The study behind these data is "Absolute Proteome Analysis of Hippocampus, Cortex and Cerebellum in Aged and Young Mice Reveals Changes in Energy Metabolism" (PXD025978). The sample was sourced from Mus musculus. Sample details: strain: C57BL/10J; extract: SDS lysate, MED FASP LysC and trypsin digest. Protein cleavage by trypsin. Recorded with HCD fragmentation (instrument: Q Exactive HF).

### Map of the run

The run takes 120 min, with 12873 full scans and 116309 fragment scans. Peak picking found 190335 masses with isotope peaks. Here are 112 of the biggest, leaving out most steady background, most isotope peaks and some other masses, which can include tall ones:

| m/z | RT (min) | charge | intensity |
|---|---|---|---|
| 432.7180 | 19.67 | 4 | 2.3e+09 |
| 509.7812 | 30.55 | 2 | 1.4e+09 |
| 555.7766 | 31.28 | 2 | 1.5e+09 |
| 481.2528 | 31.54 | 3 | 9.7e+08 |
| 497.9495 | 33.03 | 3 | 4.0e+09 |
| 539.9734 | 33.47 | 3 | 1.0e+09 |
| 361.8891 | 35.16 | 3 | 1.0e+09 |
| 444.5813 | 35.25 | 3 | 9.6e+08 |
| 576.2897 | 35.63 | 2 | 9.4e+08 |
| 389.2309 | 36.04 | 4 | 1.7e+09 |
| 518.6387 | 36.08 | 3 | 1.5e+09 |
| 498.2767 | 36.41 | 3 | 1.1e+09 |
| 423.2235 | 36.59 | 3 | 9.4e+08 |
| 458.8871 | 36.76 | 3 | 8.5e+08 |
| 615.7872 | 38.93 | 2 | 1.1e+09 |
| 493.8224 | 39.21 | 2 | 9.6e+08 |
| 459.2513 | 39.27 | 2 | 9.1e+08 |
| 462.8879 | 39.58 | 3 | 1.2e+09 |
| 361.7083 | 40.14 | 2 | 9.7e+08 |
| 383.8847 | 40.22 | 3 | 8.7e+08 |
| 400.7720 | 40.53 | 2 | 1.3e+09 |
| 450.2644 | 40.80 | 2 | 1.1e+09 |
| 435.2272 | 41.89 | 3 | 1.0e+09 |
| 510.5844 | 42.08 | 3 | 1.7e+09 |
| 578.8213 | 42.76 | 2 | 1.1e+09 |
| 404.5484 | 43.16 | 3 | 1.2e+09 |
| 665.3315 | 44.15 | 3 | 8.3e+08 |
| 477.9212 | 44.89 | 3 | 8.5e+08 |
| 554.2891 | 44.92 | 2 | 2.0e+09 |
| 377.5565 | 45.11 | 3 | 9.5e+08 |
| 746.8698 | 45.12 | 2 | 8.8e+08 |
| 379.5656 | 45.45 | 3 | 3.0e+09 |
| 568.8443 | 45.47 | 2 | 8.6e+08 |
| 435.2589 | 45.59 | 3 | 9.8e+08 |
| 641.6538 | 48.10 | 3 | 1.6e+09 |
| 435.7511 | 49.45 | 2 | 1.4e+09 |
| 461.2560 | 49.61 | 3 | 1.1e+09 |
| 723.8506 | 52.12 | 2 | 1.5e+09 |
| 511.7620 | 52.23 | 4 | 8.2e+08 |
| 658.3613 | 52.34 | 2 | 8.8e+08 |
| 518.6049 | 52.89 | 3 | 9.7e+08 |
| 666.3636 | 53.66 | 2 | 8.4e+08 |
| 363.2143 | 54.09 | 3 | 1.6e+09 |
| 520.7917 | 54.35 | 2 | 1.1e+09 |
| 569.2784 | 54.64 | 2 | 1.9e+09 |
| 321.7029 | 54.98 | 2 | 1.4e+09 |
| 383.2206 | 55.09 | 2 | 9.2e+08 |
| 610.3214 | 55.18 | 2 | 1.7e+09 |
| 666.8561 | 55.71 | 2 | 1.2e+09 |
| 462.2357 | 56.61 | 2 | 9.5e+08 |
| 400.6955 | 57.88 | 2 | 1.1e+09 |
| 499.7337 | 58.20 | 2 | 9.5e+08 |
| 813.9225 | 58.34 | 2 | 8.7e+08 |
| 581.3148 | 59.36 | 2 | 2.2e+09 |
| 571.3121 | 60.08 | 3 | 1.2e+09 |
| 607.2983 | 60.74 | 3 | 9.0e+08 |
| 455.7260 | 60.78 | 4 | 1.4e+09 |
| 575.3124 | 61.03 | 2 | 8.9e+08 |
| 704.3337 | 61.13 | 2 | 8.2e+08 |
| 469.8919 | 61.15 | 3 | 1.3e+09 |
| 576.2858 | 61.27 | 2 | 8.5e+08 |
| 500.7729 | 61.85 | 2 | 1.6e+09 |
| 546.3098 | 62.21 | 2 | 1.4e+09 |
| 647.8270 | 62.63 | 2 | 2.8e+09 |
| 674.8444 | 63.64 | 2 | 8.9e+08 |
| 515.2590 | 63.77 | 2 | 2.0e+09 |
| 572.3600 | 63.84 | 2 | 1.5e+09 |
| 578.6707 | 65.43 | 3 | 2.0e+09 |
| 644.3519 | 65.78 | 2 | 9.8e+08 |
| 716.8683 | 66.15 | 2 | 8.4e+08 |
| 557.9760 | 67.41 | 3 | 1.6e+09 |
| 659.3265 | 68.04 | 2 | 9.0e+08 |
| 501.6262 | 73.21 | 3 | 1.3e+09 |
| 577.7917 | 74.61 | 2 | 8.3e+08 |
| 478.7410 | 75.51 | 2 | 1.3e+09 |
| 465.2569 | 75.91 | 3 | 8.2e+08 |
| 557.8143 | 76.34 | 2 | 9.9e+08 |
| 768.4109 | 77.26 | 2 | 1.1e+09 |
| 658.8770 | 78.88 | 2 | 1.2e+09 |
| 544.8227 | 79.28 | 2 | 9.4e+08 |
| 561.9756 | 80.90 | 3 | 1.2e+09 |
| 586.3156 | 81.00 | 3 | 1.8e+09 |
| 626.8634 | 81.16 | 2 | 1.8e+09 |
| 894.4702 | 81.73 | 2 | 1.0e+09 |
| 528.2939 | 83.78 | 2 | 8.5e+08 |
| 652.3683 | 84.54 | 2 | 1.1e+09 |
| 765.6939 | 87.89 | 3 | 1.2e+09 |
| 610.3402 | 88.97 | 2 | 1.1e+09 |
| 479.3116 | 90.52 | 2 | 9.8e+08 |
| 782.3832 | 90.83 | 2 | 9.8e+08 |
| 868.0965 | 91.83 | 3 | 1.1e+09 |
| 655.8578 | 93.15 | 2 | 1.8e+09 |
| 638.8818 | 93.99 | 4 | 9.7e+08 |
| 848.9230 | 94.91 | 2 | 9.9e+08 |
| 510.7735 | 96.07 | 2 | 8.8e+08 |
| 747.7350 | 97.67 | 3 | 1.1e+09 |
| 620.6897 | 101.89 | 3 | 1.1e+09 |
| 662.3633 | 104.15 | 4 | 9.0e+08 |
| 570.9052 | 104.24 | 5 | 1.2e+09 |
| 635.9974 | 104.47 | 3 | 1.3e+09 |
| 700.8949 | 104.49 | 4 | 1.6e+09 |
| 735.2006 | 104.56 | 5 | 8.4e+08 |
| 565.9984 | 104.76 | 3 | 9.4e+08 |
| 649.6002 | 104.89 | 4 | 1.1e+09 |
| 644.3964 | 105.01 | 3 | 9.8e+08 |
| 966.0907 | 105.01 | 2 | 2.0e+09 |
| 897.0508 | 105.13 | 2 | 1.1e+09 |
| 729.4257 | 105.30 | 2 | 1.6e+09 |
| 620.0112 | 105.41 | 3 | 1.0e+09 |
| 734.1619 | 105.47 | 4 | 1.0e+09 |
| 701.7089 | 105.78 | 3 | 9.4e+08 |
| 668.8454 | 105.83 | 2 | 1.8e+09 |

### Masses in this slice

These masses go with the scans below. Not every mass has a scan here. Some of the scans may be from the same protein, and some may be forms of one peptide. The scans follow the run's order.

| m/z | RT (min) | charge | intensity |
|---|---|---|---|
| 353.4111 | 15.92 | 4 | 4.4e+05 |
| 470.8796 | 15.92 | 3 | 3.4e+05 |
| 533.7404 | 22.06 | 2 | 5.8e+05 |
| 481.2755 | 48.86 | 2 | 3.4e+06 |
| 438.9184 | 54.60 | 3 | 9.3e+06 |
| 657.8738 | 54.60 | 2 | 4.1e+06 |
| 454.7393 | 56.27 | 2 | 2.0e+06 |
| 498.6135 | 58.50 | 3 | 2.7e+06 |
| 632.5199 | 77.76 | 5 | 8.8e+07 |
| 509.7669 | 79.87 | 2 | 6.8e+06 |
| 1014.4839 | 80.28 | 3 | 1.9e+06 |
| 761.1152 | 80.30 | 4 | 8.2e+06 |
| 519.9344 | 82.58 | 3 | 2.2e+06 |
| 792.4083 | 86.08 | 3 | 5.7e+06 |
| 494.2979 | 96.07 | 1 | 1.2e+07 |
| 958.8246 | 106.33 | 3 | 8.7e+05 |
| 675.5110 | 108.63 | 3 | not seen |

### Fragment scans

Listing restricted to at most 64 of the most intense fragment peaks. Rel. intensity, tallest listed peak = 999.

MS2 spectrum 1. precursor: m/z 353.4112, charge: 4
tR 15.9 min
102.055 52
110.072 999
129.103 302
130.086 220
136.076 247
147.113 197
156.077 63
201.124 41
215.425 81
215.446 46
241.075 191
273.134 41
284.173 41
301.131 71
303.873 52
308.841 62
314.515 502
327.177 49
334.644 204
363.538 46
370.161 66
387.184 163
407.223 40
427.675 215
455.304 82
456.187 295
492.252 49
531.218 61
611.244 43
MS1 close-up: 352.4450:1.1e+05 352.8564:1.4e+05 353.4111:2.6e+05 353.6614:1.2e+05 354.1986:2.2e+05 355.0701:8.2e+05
Matched peaks:
* 147.113 = y1
* 284.173 = y2
* 387.184 = y3
* 301.131 = b2
* 531.218 = b4
* 334.644 = b5(2+)
* 370.161 = b6(2+)
* 427.675 = b7(2+)
* 456.187 = b8(2+)
* 129.103 = y1-18
* 130.086 = y1-17
* 273.134 = a2
* 241.075 = internal-CH
* 102.055 = immonium E
* 110.072 = immonium H
* 136.076 = immonium Y
ID: HYTEHADGLCHK (very strong)
Source protein: Tyrosine-protein kinase Yes (Yes1, Q04736)

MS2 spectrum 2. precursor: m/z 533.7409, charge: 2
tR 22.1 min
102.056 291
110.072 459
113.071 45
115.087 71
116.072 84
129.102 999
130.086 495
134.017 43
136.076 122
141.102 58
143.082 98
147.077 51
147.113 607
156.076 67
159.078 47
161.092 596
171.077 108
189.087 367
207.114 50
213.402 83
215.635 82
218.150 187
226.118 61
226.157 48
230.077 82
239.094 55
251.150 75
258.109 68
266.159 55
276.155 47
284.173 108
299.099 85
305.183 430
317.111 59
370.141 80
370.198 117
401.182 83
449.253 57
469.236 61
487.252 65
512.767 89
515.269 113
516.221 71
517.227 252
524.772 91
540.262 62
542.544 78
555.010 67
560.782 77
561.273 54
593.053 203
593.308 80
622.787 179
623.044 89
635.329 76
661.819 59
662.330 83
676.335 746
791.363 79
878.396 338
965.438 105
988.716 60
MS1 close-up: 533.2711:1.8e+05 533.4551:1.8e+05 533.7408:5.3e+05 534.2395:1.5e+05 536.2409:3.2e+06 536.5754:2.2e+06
Matched peaks:
* 147.113 = y1
* 276.155 = y2
* 676.335 = y6
* 791.363 = y7
* 878.396 = y8
* 189.087 = b2
* 129.102 = y1-18
* 130.086 = y1-17
* 561.273 = y5-18
* 171.077 = b2-18
* 258.109 = b3-18
* 161.092 = a2
* 102.056 = immonium E
ID: TSSDPTCVEK (very strong)
Source protein: Exportin-1 (Xpo1, Q6P5F9)

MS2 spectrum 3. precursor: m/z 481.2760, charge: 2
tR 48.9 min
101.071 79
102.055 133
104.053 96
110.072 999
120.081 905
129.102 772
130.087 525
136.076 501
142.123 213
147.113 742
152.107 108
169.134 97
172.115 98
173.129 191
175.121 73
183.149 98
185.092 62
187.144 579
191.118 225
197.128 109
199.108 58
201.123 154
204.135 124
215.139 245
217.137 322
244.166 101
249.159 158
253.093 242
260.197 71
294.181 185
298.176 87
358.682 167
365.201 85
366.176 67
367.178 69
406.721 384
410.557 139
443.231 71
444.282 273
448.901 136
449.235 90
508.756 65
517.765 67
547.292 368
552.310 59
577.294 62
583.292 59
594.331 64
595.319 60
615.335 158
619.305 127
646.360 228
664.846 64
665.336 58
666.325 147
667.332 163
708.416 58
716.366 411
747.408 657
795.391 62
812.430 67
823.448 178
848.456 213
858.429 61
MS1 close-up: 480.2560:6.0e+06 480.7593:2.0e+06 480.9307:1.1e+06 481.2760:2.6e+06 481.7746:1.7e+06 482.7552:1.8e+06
Matched peaks:
* 147.113 = y1
* 444.282 = y4
* 547.292 = y5
* 646.360 = y6
* 747.408 = y7
* 848.456 = y8
* 215.139 = b2
* 716.366 = b7
* 129.102 = y1-18
* 130.087 = y1-17
* 365.201 = y7-18(2+)
* 197.128 = b2-18
* 298.176 = b3-18
* 187.144 = a2
ID: LTTVCPTVK (very strong)
Source protein: Tyrosine-protein kinase Yes (Yes1, Q04736)

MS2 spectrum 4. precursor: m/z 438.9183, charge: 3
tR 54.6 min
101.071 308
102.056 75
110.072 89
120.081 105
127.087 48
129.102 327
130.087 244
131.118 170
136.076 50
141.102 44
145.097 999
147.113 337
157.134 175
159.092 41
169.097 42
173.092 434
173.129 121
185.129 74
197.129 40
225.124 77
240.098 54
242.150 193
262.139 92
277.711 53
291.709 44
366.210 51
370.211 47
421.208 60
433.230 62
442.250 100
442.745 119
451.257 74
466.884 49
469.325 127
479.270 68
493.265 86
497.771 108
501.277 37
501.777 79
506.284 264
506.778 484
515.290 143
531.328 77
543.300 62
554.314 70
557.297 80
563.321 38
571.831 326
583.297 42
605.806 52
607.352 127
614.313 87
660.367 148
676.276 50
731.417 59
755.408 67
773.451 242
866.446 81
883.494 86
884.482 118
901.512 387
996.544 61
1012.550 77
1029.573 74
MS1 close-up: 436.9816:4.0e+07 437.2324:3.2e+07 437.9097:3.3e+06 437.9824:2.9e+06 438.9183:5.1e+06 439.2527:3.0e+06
Matched peaks:
* 147.113 = y1
* 262.139 = y2
* 531.328 = y4
* 660.367 = y5
* 773.451 = y6
* 901.512 = y7
* 451.257 = y7(2+)
* 1029.573 = y8
* 515.290 = y8(2+)
* 571.831 = y9(2+)
* 607.352 = y10(2+)
* 173.092 = b2
* 129.102 = y1-18
* 130.087 = y1-17
* 883.494 = y7-18
* 884.482 = y7-17
* 442.250 = y7-18(2+)
* 442.745 = y7-17(2+)
* 1012.550 = y8-17
* 506.284 = y8-18(2+)
* 506.778 = y8-17(2+)
* 563.321 = y9-17(2+)
* 145.097 = a2
* 157.134 = internal-AL-28
* 185.129 = internal-AL
* 242.150 = internal-LQ
* 370.211 = internal-LQQ
* 101.071 = immonium Q
* 102.056 = immonium E
ID: TALQQLERIDK (very strong)
Source protein: Dual specificity calcium/calmodulin-dependent 3',5'-cyclic nucleotide phosphodiesterase 1B (Pde1b, Q01065)

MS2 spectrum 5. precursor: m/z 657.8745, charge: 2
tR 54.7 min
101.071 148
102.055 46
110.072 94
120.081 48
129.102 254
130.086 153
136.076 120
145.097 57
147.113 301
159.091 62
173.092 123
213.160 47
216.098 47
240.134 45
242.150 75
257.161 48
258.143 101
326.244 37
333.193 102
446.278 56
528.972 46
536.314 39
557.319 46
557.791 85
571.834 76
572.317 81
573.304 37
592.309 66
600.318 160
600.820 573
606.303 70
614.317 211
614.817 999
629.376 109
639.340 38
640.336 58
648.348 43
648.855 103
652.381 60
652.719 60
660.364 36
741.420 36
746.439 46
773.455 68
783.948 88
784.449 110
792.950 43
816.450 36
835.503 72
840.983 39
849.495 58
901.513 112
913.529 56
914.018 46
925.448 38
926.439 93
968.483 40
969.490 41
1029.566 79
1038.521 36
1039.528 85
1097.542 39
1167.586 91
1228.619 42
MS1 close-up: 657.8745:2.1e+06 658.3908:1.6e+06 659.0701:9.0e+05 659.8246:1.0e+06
Same neutral mass as scan 4, in a different charge state and at about the same time. The peaks in common include that scan's b2, y1, y5, y6, y7, y8 and y9(2+).
Matched peaks:
* 147.113 = y1
* 660.364 = y5
* 773.455 = y6
* 901.513 = y7
* 1029.566 = y8
* 571.834 = y9(2+)
* 173.092 = b2
* 129.102 = y1-18
* 130.086 = y1-17
* 145.097 = a2
* 648.855 = precursor-18(2+)
* 101.071 = immonium Q
* 102.055 = immonium E
ID: TALQQLERIDK (very strong)
Source protein: Dual specificity calcium/calmodulin-dependent 3',5'-cyclic nucleotide phosphodiesterase 1B (Pde1b, Q01065)

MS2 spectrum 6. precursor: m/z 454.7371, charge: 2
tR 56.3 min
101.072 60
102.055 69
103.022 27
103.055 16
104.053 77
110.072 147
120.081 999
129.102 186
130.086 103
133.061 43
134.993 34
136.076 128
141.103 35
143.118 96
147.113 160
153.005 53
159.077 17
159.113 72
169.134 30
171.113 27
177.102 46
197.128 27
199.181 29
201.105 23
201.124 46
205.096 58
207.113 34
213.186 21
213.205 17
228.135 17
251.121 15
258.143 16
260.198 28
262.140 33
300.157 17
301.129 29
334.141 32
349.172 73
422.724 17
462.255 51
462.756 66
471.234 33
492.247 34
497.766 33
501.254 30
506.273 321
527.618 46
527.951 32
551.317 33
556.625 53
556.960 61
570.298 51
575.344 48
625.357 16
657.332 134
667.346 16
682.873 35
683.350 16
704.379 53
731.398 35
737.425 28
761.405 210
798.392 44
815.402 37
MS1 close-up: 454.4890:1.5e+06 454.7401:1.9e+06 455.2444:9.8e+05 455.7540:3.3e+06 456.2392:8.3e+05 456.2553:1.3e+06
Matched peaks:
* 147.113 = y1
* 262.140 = y2
* 349.172 = y3
* 462.255 = y4
* 575.344 = y5
* 704.379 = y6
* 761.405 = y7
* 205.096 = b2
* 334.141 = b3
* 129.102 = y1-18
* 130.086 = y1-17
* 177.102 = a2
* 201.124 = internal-LS
* 300.157 = internal-GEL
* 102.055 = immonium E
* 120.081 = immonium F
ID: FGELLSDK (strong)
Source protein: Janus kinase and microtubule interacting protein 2 (Jakmip2, D3YXK0)

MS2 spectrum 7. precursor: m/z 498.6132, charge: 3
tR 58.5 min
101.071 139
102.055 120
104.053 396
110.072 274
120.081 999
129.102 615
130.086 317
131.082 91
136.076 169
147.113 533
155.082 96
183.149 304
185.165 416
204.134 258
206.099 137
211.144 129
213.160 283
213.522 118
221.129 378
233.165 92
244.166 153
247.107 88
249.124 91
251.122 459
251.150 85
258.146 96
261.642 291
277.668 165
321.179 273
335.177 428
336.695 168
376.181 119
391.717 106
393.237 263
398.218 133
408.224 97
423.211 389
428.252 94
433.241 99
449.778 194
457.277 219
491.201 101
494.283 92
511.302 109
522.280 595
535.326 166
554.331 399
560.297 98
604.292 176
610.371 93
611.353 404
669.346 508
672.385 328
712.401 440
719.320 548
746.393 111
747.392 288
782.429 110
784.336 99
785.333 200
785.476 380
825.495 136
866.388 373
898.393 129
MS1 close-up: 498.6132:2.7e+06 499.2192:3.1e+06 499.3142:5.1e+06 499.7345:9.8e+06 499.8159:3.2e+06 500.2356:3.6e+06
Matched peaks:
* 147.113 = y1
* 204.134 = y2
* 457.277 = y5
* 554.331 = y6
* 277.668 = y6(2+)
* 611.353 = y7
* 712.401 = y8
* 423.211 = b3
* 522.280 = b4
* 261.642 = b4(2+)
* 669.346 = b5
* 335.177 = b5(2+)
* 782.429 = b6
* 391.717 = b6(2+)
* 129.102 = y1-18
* 130.086 = y1-17
* 433.241 = b7-18(2+)
* 102.055 = a1
* 494.283 = a4
* 155.082 = internal-GP
* 393.237 = internal-RHV
* 408.224 = internal-PPGVG
* 110.072 = immonium H
* 120.081 = immonium F
ID: [Acetyl]-SRHVFLTGPPGVGK (very strong)
Source protein: Cancer-related nucleoside-triphosphatase homolog (Ntpcr, Q9CQA9)

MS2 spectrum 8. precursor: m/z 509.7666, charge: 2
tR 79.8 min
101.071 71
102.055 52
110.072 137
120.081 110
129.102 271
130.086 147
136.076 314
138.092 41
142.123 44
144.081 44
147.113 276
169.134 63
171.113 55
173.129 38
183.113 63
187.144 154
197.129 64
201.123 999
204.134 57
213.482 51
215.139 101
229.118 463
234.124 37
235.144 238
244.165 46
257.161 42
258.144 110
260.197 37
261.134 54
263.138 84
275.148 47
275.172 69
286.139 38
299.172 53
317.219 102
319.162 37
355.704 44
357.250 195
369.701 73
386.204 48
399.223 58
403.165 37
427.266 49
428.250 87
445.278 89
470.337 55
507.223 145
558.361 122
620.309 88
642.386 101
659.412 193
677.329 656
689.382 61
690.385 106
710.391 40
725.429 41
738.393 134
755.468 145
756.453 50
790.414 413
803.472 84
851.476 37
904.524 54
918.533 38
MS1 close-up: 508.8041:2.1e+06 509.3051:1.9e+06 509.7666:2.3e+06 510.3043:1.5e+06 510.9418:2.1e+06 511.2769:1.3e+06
Matched peaks:
* 147.113 = y1
* 275.172 = y2
* 507.223 = y4
* 620.309 = y5
* 677.329 = y6
* 790.414 = y7
* 229.118 = b2
* 399.223 = b4
* 129.102 = y1-18
* 130.086 = y1-17
* 257.161 = y2-18
* 258.144 = y2-17
* 386.204 = y3-18
* 201.123 = a2
* 171.113 = internal-LG
* 403.165 = internal-GLCE
* 101.071 = immonium Q
* 102.055 = immonium E
ID: DLLGLCEQK (very strong)
Source protein: Exportin-1 (Xpo1, Q6P5F9)

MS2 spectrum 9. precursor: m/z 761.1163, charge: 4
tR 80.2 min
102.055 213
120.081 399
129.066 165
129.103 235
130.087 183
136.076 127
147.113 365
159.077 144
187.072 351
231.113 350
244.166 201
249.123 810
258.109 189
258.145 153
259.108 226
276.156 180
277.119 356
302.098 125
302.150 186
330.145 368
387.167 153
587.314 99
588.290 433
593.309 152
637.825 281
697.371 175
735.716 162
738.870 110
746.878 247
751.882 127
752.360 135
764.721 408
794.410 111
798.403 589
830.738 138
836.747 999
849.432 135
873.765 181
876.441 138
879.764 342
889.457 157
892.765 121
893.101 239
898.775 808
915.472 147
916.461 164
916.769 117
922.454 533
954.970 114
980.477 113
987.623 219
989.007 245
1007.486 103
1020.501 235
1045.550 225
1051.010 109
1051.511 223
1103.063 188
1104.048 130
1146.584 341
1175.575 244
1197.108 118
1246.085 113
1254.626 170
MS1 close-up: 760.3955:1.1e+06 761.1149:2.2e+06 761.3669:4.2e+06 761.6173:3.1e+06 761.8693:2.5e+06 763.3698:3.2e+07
Matched peaks:
* 147.113 = y1
* 276.156 = y2
* 587.314 = y10(2+)
* 794.410 = y13(2+)
* 915.472 = y15(2+)
* 989.007 = y16(2+)
* 1045.550 = y17(2+)
* 697.371 = y17(3+)
* 1103.063 = y18(2+)
* 735.716 = y18(3+)
* 1146.584 = y19(2+)
* 764.721 = y19(3+)
* 1197.108 = y20(2+)
* 798.403 = y20(3+)
* 1254.626 = y21(2+)
* 836.747 = y21(3+)
* 898.775 = y23(3+)
* 922.454 = y24(3+)
* 277.119 = b2
* 879.764 = b23(3+)
* 129.103 = y1-18
* 130.087 = y1-17
* 258.145 = y2-18
* 259.108 = b2-18
* 330.145 = b3-18
* 387.167 = b4-18
* 1246.085 = b22-18(2+)
* 102.055 = a1
* 249.123 = a2
* 129.066 = internal-AG
* 159.077 = internal-GE-28
* 187.072 = internal-GE
* 258.109 = internal-QE
* 302.098 = internal-GED
* 120.081 = immonium F
ID: EFAGEDTSDLFLEERETALRQAQEEK (very strong)
Source protein: Exportin-1 (Xpo1, Q6P5F9)

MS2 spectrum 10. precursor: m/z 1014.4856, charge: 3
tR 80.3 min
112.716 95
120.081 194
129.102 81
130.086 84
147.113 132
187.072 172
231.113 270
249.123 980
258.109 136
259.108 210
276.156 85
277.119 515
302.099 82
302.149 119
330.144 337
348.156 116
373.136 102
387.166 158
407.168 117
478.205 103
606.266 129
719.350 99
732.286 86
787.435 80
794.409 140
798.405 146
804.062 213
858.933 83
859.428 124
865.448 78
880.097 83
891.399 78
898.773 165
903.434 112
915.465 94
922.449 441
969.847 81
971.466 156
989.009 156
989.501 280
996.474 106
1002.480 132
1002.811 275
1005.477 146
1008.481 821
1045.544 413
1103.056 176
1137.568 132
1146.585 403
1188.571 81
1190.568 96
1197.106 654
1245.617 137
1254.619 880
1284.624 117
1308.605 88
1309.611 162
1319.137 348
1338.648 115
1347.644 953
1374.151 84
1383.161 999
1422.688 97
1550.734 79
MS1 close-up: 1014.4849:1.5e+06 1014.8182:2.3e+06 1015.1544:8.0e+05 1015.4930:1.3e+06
The same neutral mass as scan 9, in a different charge state and at about the same time. The peaks in common include scan 9's y16(2+), y17(2+), y18(2+), y19(2+), y20(2+), y21(2+), y23(3+) and y24(3+).
Matched peaks:
* 147.113 = y1
* 276.156 = y2
* 794.409 = y13(2+)
* 858.933 = y14(2+)
* 915.465 = y15(2+)
* 989.009 = y16(2+)
* 1045.544 = y17(2+)
* 1103.056 = y18(2+)
* 1146.585 = y19(2+)
* 1197.106 = y20(2+)
* 1254.619 = y21(2+)
* 1347.644 = y23(2+)
* 898.773 = y23(3+)
* 1383.161 = y24(2+)
* 922.449 = y24(3+)
* 971.466 = y25(3+)
* 277.119 = b2
* 348.156 = b3
* 1319.137 = b23(2+)
* 129.102 = y1-18
* 130.086 = y1-17
* 1137.568 = y19-18(2+)
* 1188.571 = y20-17(2+)
* 1245.617 = y21-18(2+)
* 1338.648 = y23-18(2+)
* 1374.151 = y24-18(2+)
* 259.108 = b2-18
* 330.144 = b3-18
* 387.166 = b4-18
* 732.286 = b7-18
* 249.123 = a2
* 1008.481 = precursor-18(3+)
* 187.072 = internal-GE
* 258.109 = internal-QE
* 302.099 = internal-GED
* 373.136 = internal-AGED
* 120.081 = immonium F
* 859.428 = y14(2+) M+1
ID: EFAGEDTSDLFLEERETALRQAQEEK (very strong)
Source protein: Exportin-1 (Xpo1, Q6P5F9)

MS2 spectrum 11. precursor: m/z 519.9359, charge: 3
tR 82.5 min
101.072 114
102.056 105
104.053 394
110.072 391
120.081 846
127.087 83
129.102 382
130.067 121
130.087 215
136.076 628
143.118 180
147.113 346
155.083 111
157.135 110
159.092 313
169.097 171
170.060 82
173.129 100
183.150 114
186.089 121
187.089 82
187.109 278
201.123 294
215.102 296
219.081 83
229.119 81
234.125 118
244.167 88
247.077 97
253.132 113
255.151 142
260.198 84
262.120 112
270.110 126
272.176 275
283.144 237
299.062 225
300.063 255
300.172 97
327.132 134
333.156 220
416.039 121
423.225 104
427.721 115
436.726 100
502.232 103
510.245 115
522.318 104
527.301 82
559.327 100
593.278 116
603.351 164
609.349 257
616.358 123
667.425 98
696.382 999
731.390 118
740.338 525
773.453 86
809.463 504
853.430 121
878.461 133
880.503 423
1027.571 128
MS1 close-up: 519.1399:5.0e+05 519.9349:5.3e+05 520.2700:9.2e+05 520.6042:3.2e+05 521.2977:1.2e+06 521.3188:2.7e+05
Matched peaks:
* 147.113 = y1
* 260.198 = y2
* 616.358 = y5
* 731.390 = y6
* 878.461 = y7
* 129.102 = y1-18
* 130.087 = y1-17
* 300.172 = y5-17(2+)
* 283.144 = a2
* 101.072 = immonium Q
* 120.081 = immonium F
* 136.076 = immonium Y
ID: YFQQIFDCPRLK (strong)
Source protein: SWI/SNF-related matrix-associated actin-dependent regulator of chromatin subfamily D member 3 (Smarcd3, Q6P9Z1)

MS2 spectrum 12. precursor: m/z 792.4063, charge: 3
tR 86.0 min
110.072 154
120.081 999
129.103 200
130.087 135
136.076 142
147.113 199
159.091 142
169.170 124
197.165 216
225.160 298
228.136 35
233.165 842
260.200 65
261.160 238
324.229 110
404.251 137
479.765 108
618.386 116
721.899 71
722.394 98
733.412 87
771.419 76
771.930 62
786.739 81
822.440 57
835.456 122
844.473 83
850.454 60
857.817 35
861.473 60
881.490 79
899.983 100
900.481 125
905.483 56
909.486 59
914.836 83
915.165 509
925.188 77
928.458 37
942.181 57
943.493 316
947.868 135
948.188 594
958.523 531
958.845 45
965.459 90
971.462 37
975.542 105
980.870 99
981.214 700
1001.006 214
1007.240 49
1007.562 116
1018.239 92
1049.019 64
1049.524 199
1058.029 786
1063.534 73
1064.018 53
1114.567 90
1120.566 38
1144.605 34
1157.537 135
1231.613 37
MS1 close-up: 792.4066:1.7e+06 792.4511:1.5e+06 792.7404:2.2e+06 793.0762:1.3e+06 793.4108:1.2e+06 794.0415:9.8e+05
Matched peaks:
* 147.113 = y1
* 260.200 = y2
* 404.251 = y4
* 618.386 = y6
* 733.412 = y7
* 861.473 = y8
* 958.523 = y9
* 479.765 = y9(2+)
* 1144.605 = y10
* 721.899 = y13(2+)
* 771.419 = y14(2+)
* 835.456 = y15(2+)
* 899.983 = y16(2+)
* 943.493 = y17(2+)
* 1001.006 = y18(2+)
* 1058.029 = y19(2+)
* 1114.567 = y20(2+)
* 261.160 = b2
* 1231.613 = b11
* 129.103 = y1-18
* 130.087 = y1-17
* 1049.019 = y19-18(2+)
* 233.165 = a2
* 786.739 = precursor-17(3+)
* 228.136 = internal-LN
* 120.081 = immonium F
* 159.091 = immonium W
* 900.481 = y16(2+) M+1
ID: FLNDSEQVARAWPQDTIGSLK (very strong)
Source protein: Transmembrane and ubiquitin-like domain-containing protein 1 (Tmub1, Q9JMG3)

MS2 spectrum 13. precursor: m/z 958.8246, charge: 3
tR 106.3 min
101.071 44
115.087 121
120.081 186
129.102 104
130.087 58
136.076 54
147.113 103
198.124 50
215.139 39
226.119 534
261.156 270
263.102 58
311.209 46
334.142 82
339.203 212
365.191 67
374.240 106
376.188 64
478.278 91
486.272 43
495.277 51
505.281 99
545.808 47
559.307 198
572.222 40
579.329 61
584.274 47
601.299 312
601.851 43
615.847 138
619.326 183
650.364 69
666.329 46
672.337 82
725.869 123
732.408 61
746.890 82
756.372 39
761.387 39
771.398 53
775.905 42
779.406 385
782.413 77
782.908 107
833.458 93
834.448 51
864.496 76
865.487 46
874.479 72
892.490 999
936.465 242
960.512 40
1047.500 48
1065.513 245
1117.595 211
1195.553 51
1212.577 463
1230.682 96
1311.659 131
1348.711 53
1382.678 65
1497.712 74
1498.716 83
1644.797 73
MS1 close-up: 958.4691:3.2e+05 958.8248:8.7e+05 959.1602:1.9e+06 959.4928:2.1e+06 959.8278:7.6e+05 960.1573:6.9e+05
Matched peaks:
* 147.113 = y1
* 261.156 = y2
* 374.240 = y3
* 505.281 = y4
* 619.326 = y5
* 732.408 = y6
* 833.458 = y7
* 936.465 = y8
* 1065.513 = y9
* 1212.577 = y10
* 1382.678 = y12
* 1497.712 = y13
* 365.191 = b4
* 478.278 = b5
* 579.329 = b6
* 650.364 = b7
* 779.406 = b8
* 892.490 = b9
* 495.277 = b10(2+)
* 1117.595 = b11
* 559.307 = b11(2+)
* 1230.682 = b12
* 615.847 = b12(2+)
* 746.890 = b14(2+)
* 782.413 = b15(2+)
* 129.102 = y1-18
* 130.087 = y1-17
* 1047.500 = y9-18
* 1195.553 = y10-17
* 874.479 = b9-18
* 486.272 = b10-18(2+)
* 864.496 = a9
* 198.124 = internal-PQ-28
* 215.139 = internal-IT
* 226.119 = internal-PQ
* 263.102 = internal-FD
* 334.142 = internal-FDA
* 339.203 = internal-IPQ
* 376.188 = internal-IFD
* 601.299 = internal-PQIFD
* 672.337 = internal-PQIFDA
* 101.071 = immonium Q
* 120.081 = immonium F
* 782.908 = b15(2+) M+1
* 1498.716 = y13 M+1
ID: LGGHITAEIPQIFDAVFECTLNMINK (very strong)
Source protein: Exportin-1 (Xpo1, Q6P5F9)

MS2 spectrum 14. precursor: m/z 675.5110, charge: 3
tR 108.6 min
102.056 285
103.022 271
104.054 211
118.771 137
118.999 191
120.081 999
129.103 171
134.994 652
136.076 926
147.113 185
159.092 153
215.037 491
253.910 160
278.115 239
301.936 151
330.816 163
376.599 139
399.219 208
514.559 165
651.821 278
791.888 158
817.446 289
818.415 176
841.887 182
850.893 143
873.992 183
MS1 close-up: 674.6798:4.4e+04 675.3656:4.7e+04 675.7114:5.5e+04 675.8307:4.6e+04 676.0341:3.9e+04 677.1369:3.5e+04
Matched peaks: no assignments
ID: unassigned

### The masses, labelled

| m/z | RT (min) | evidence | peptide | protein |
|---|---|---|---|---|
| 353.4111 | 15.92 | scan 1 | HYTEHADGLCHK | Yes1 |
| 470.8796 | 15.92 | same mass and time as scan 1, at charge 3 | HYTEHADGLCHK | Yes1 |
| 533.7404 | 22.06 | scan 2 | TSSDPTCVEK | Xpo1 |
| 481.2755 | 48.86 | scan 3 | LTTVCPTVK | Yes1 |
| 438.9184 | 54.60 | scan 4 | TALQQLERIDK | Pde1b |
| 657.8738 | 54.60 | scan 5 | TALQQLERIDK | Pde1b |
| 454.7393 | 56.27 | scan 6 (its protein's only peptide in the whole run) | FGELLSDK | Jakmip2 (rests on one peptide) |
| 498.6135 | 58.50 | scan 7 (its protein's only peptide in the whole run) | [Acetyl]-SRHVFLTGPPGVGK | Ntpcr (rests on one peptide) |
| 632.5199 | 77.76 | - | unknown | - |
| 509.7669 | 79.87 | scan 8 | DLLGLCEQK | Xpo1 |
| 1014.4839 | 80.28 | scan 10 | EFAGEDTSDLFLEERETALRQAQEEK | Xpo1 |
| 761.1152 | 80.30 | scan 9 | EFAGEDTSDLFLEERETALRQAQEEK | Xpo1 |
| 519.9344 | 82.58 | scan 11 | YFQQIFDCPRLK | Smarcd3 |
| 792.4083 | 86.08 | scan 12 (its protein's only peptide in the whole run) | FLNDSEQVARAWPQDTIGSLK | Tmub1 (rests on one peptide) |
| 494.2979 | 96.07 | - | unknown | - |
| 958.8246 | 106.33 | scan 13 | LGGHITAEIPQIFDAVFECTLNMINK | Xpo1 |
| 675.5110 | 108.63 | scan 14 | unknown | - |

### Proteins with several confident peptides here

- Scans 1 and 3: 2 peptides of Tyrosine-protein kinase Yes (Yes1, Q04736). These scans cover residues 237-257 of its 541 residues.
- Scans 2, 8, 9, 10 and 13: 4 peptides of Exportin-1 (Xpo1, Q6P5F9). These scans cover residues 113-122, 523-531, 811-836 and 1024-1049 of its 1071 residues.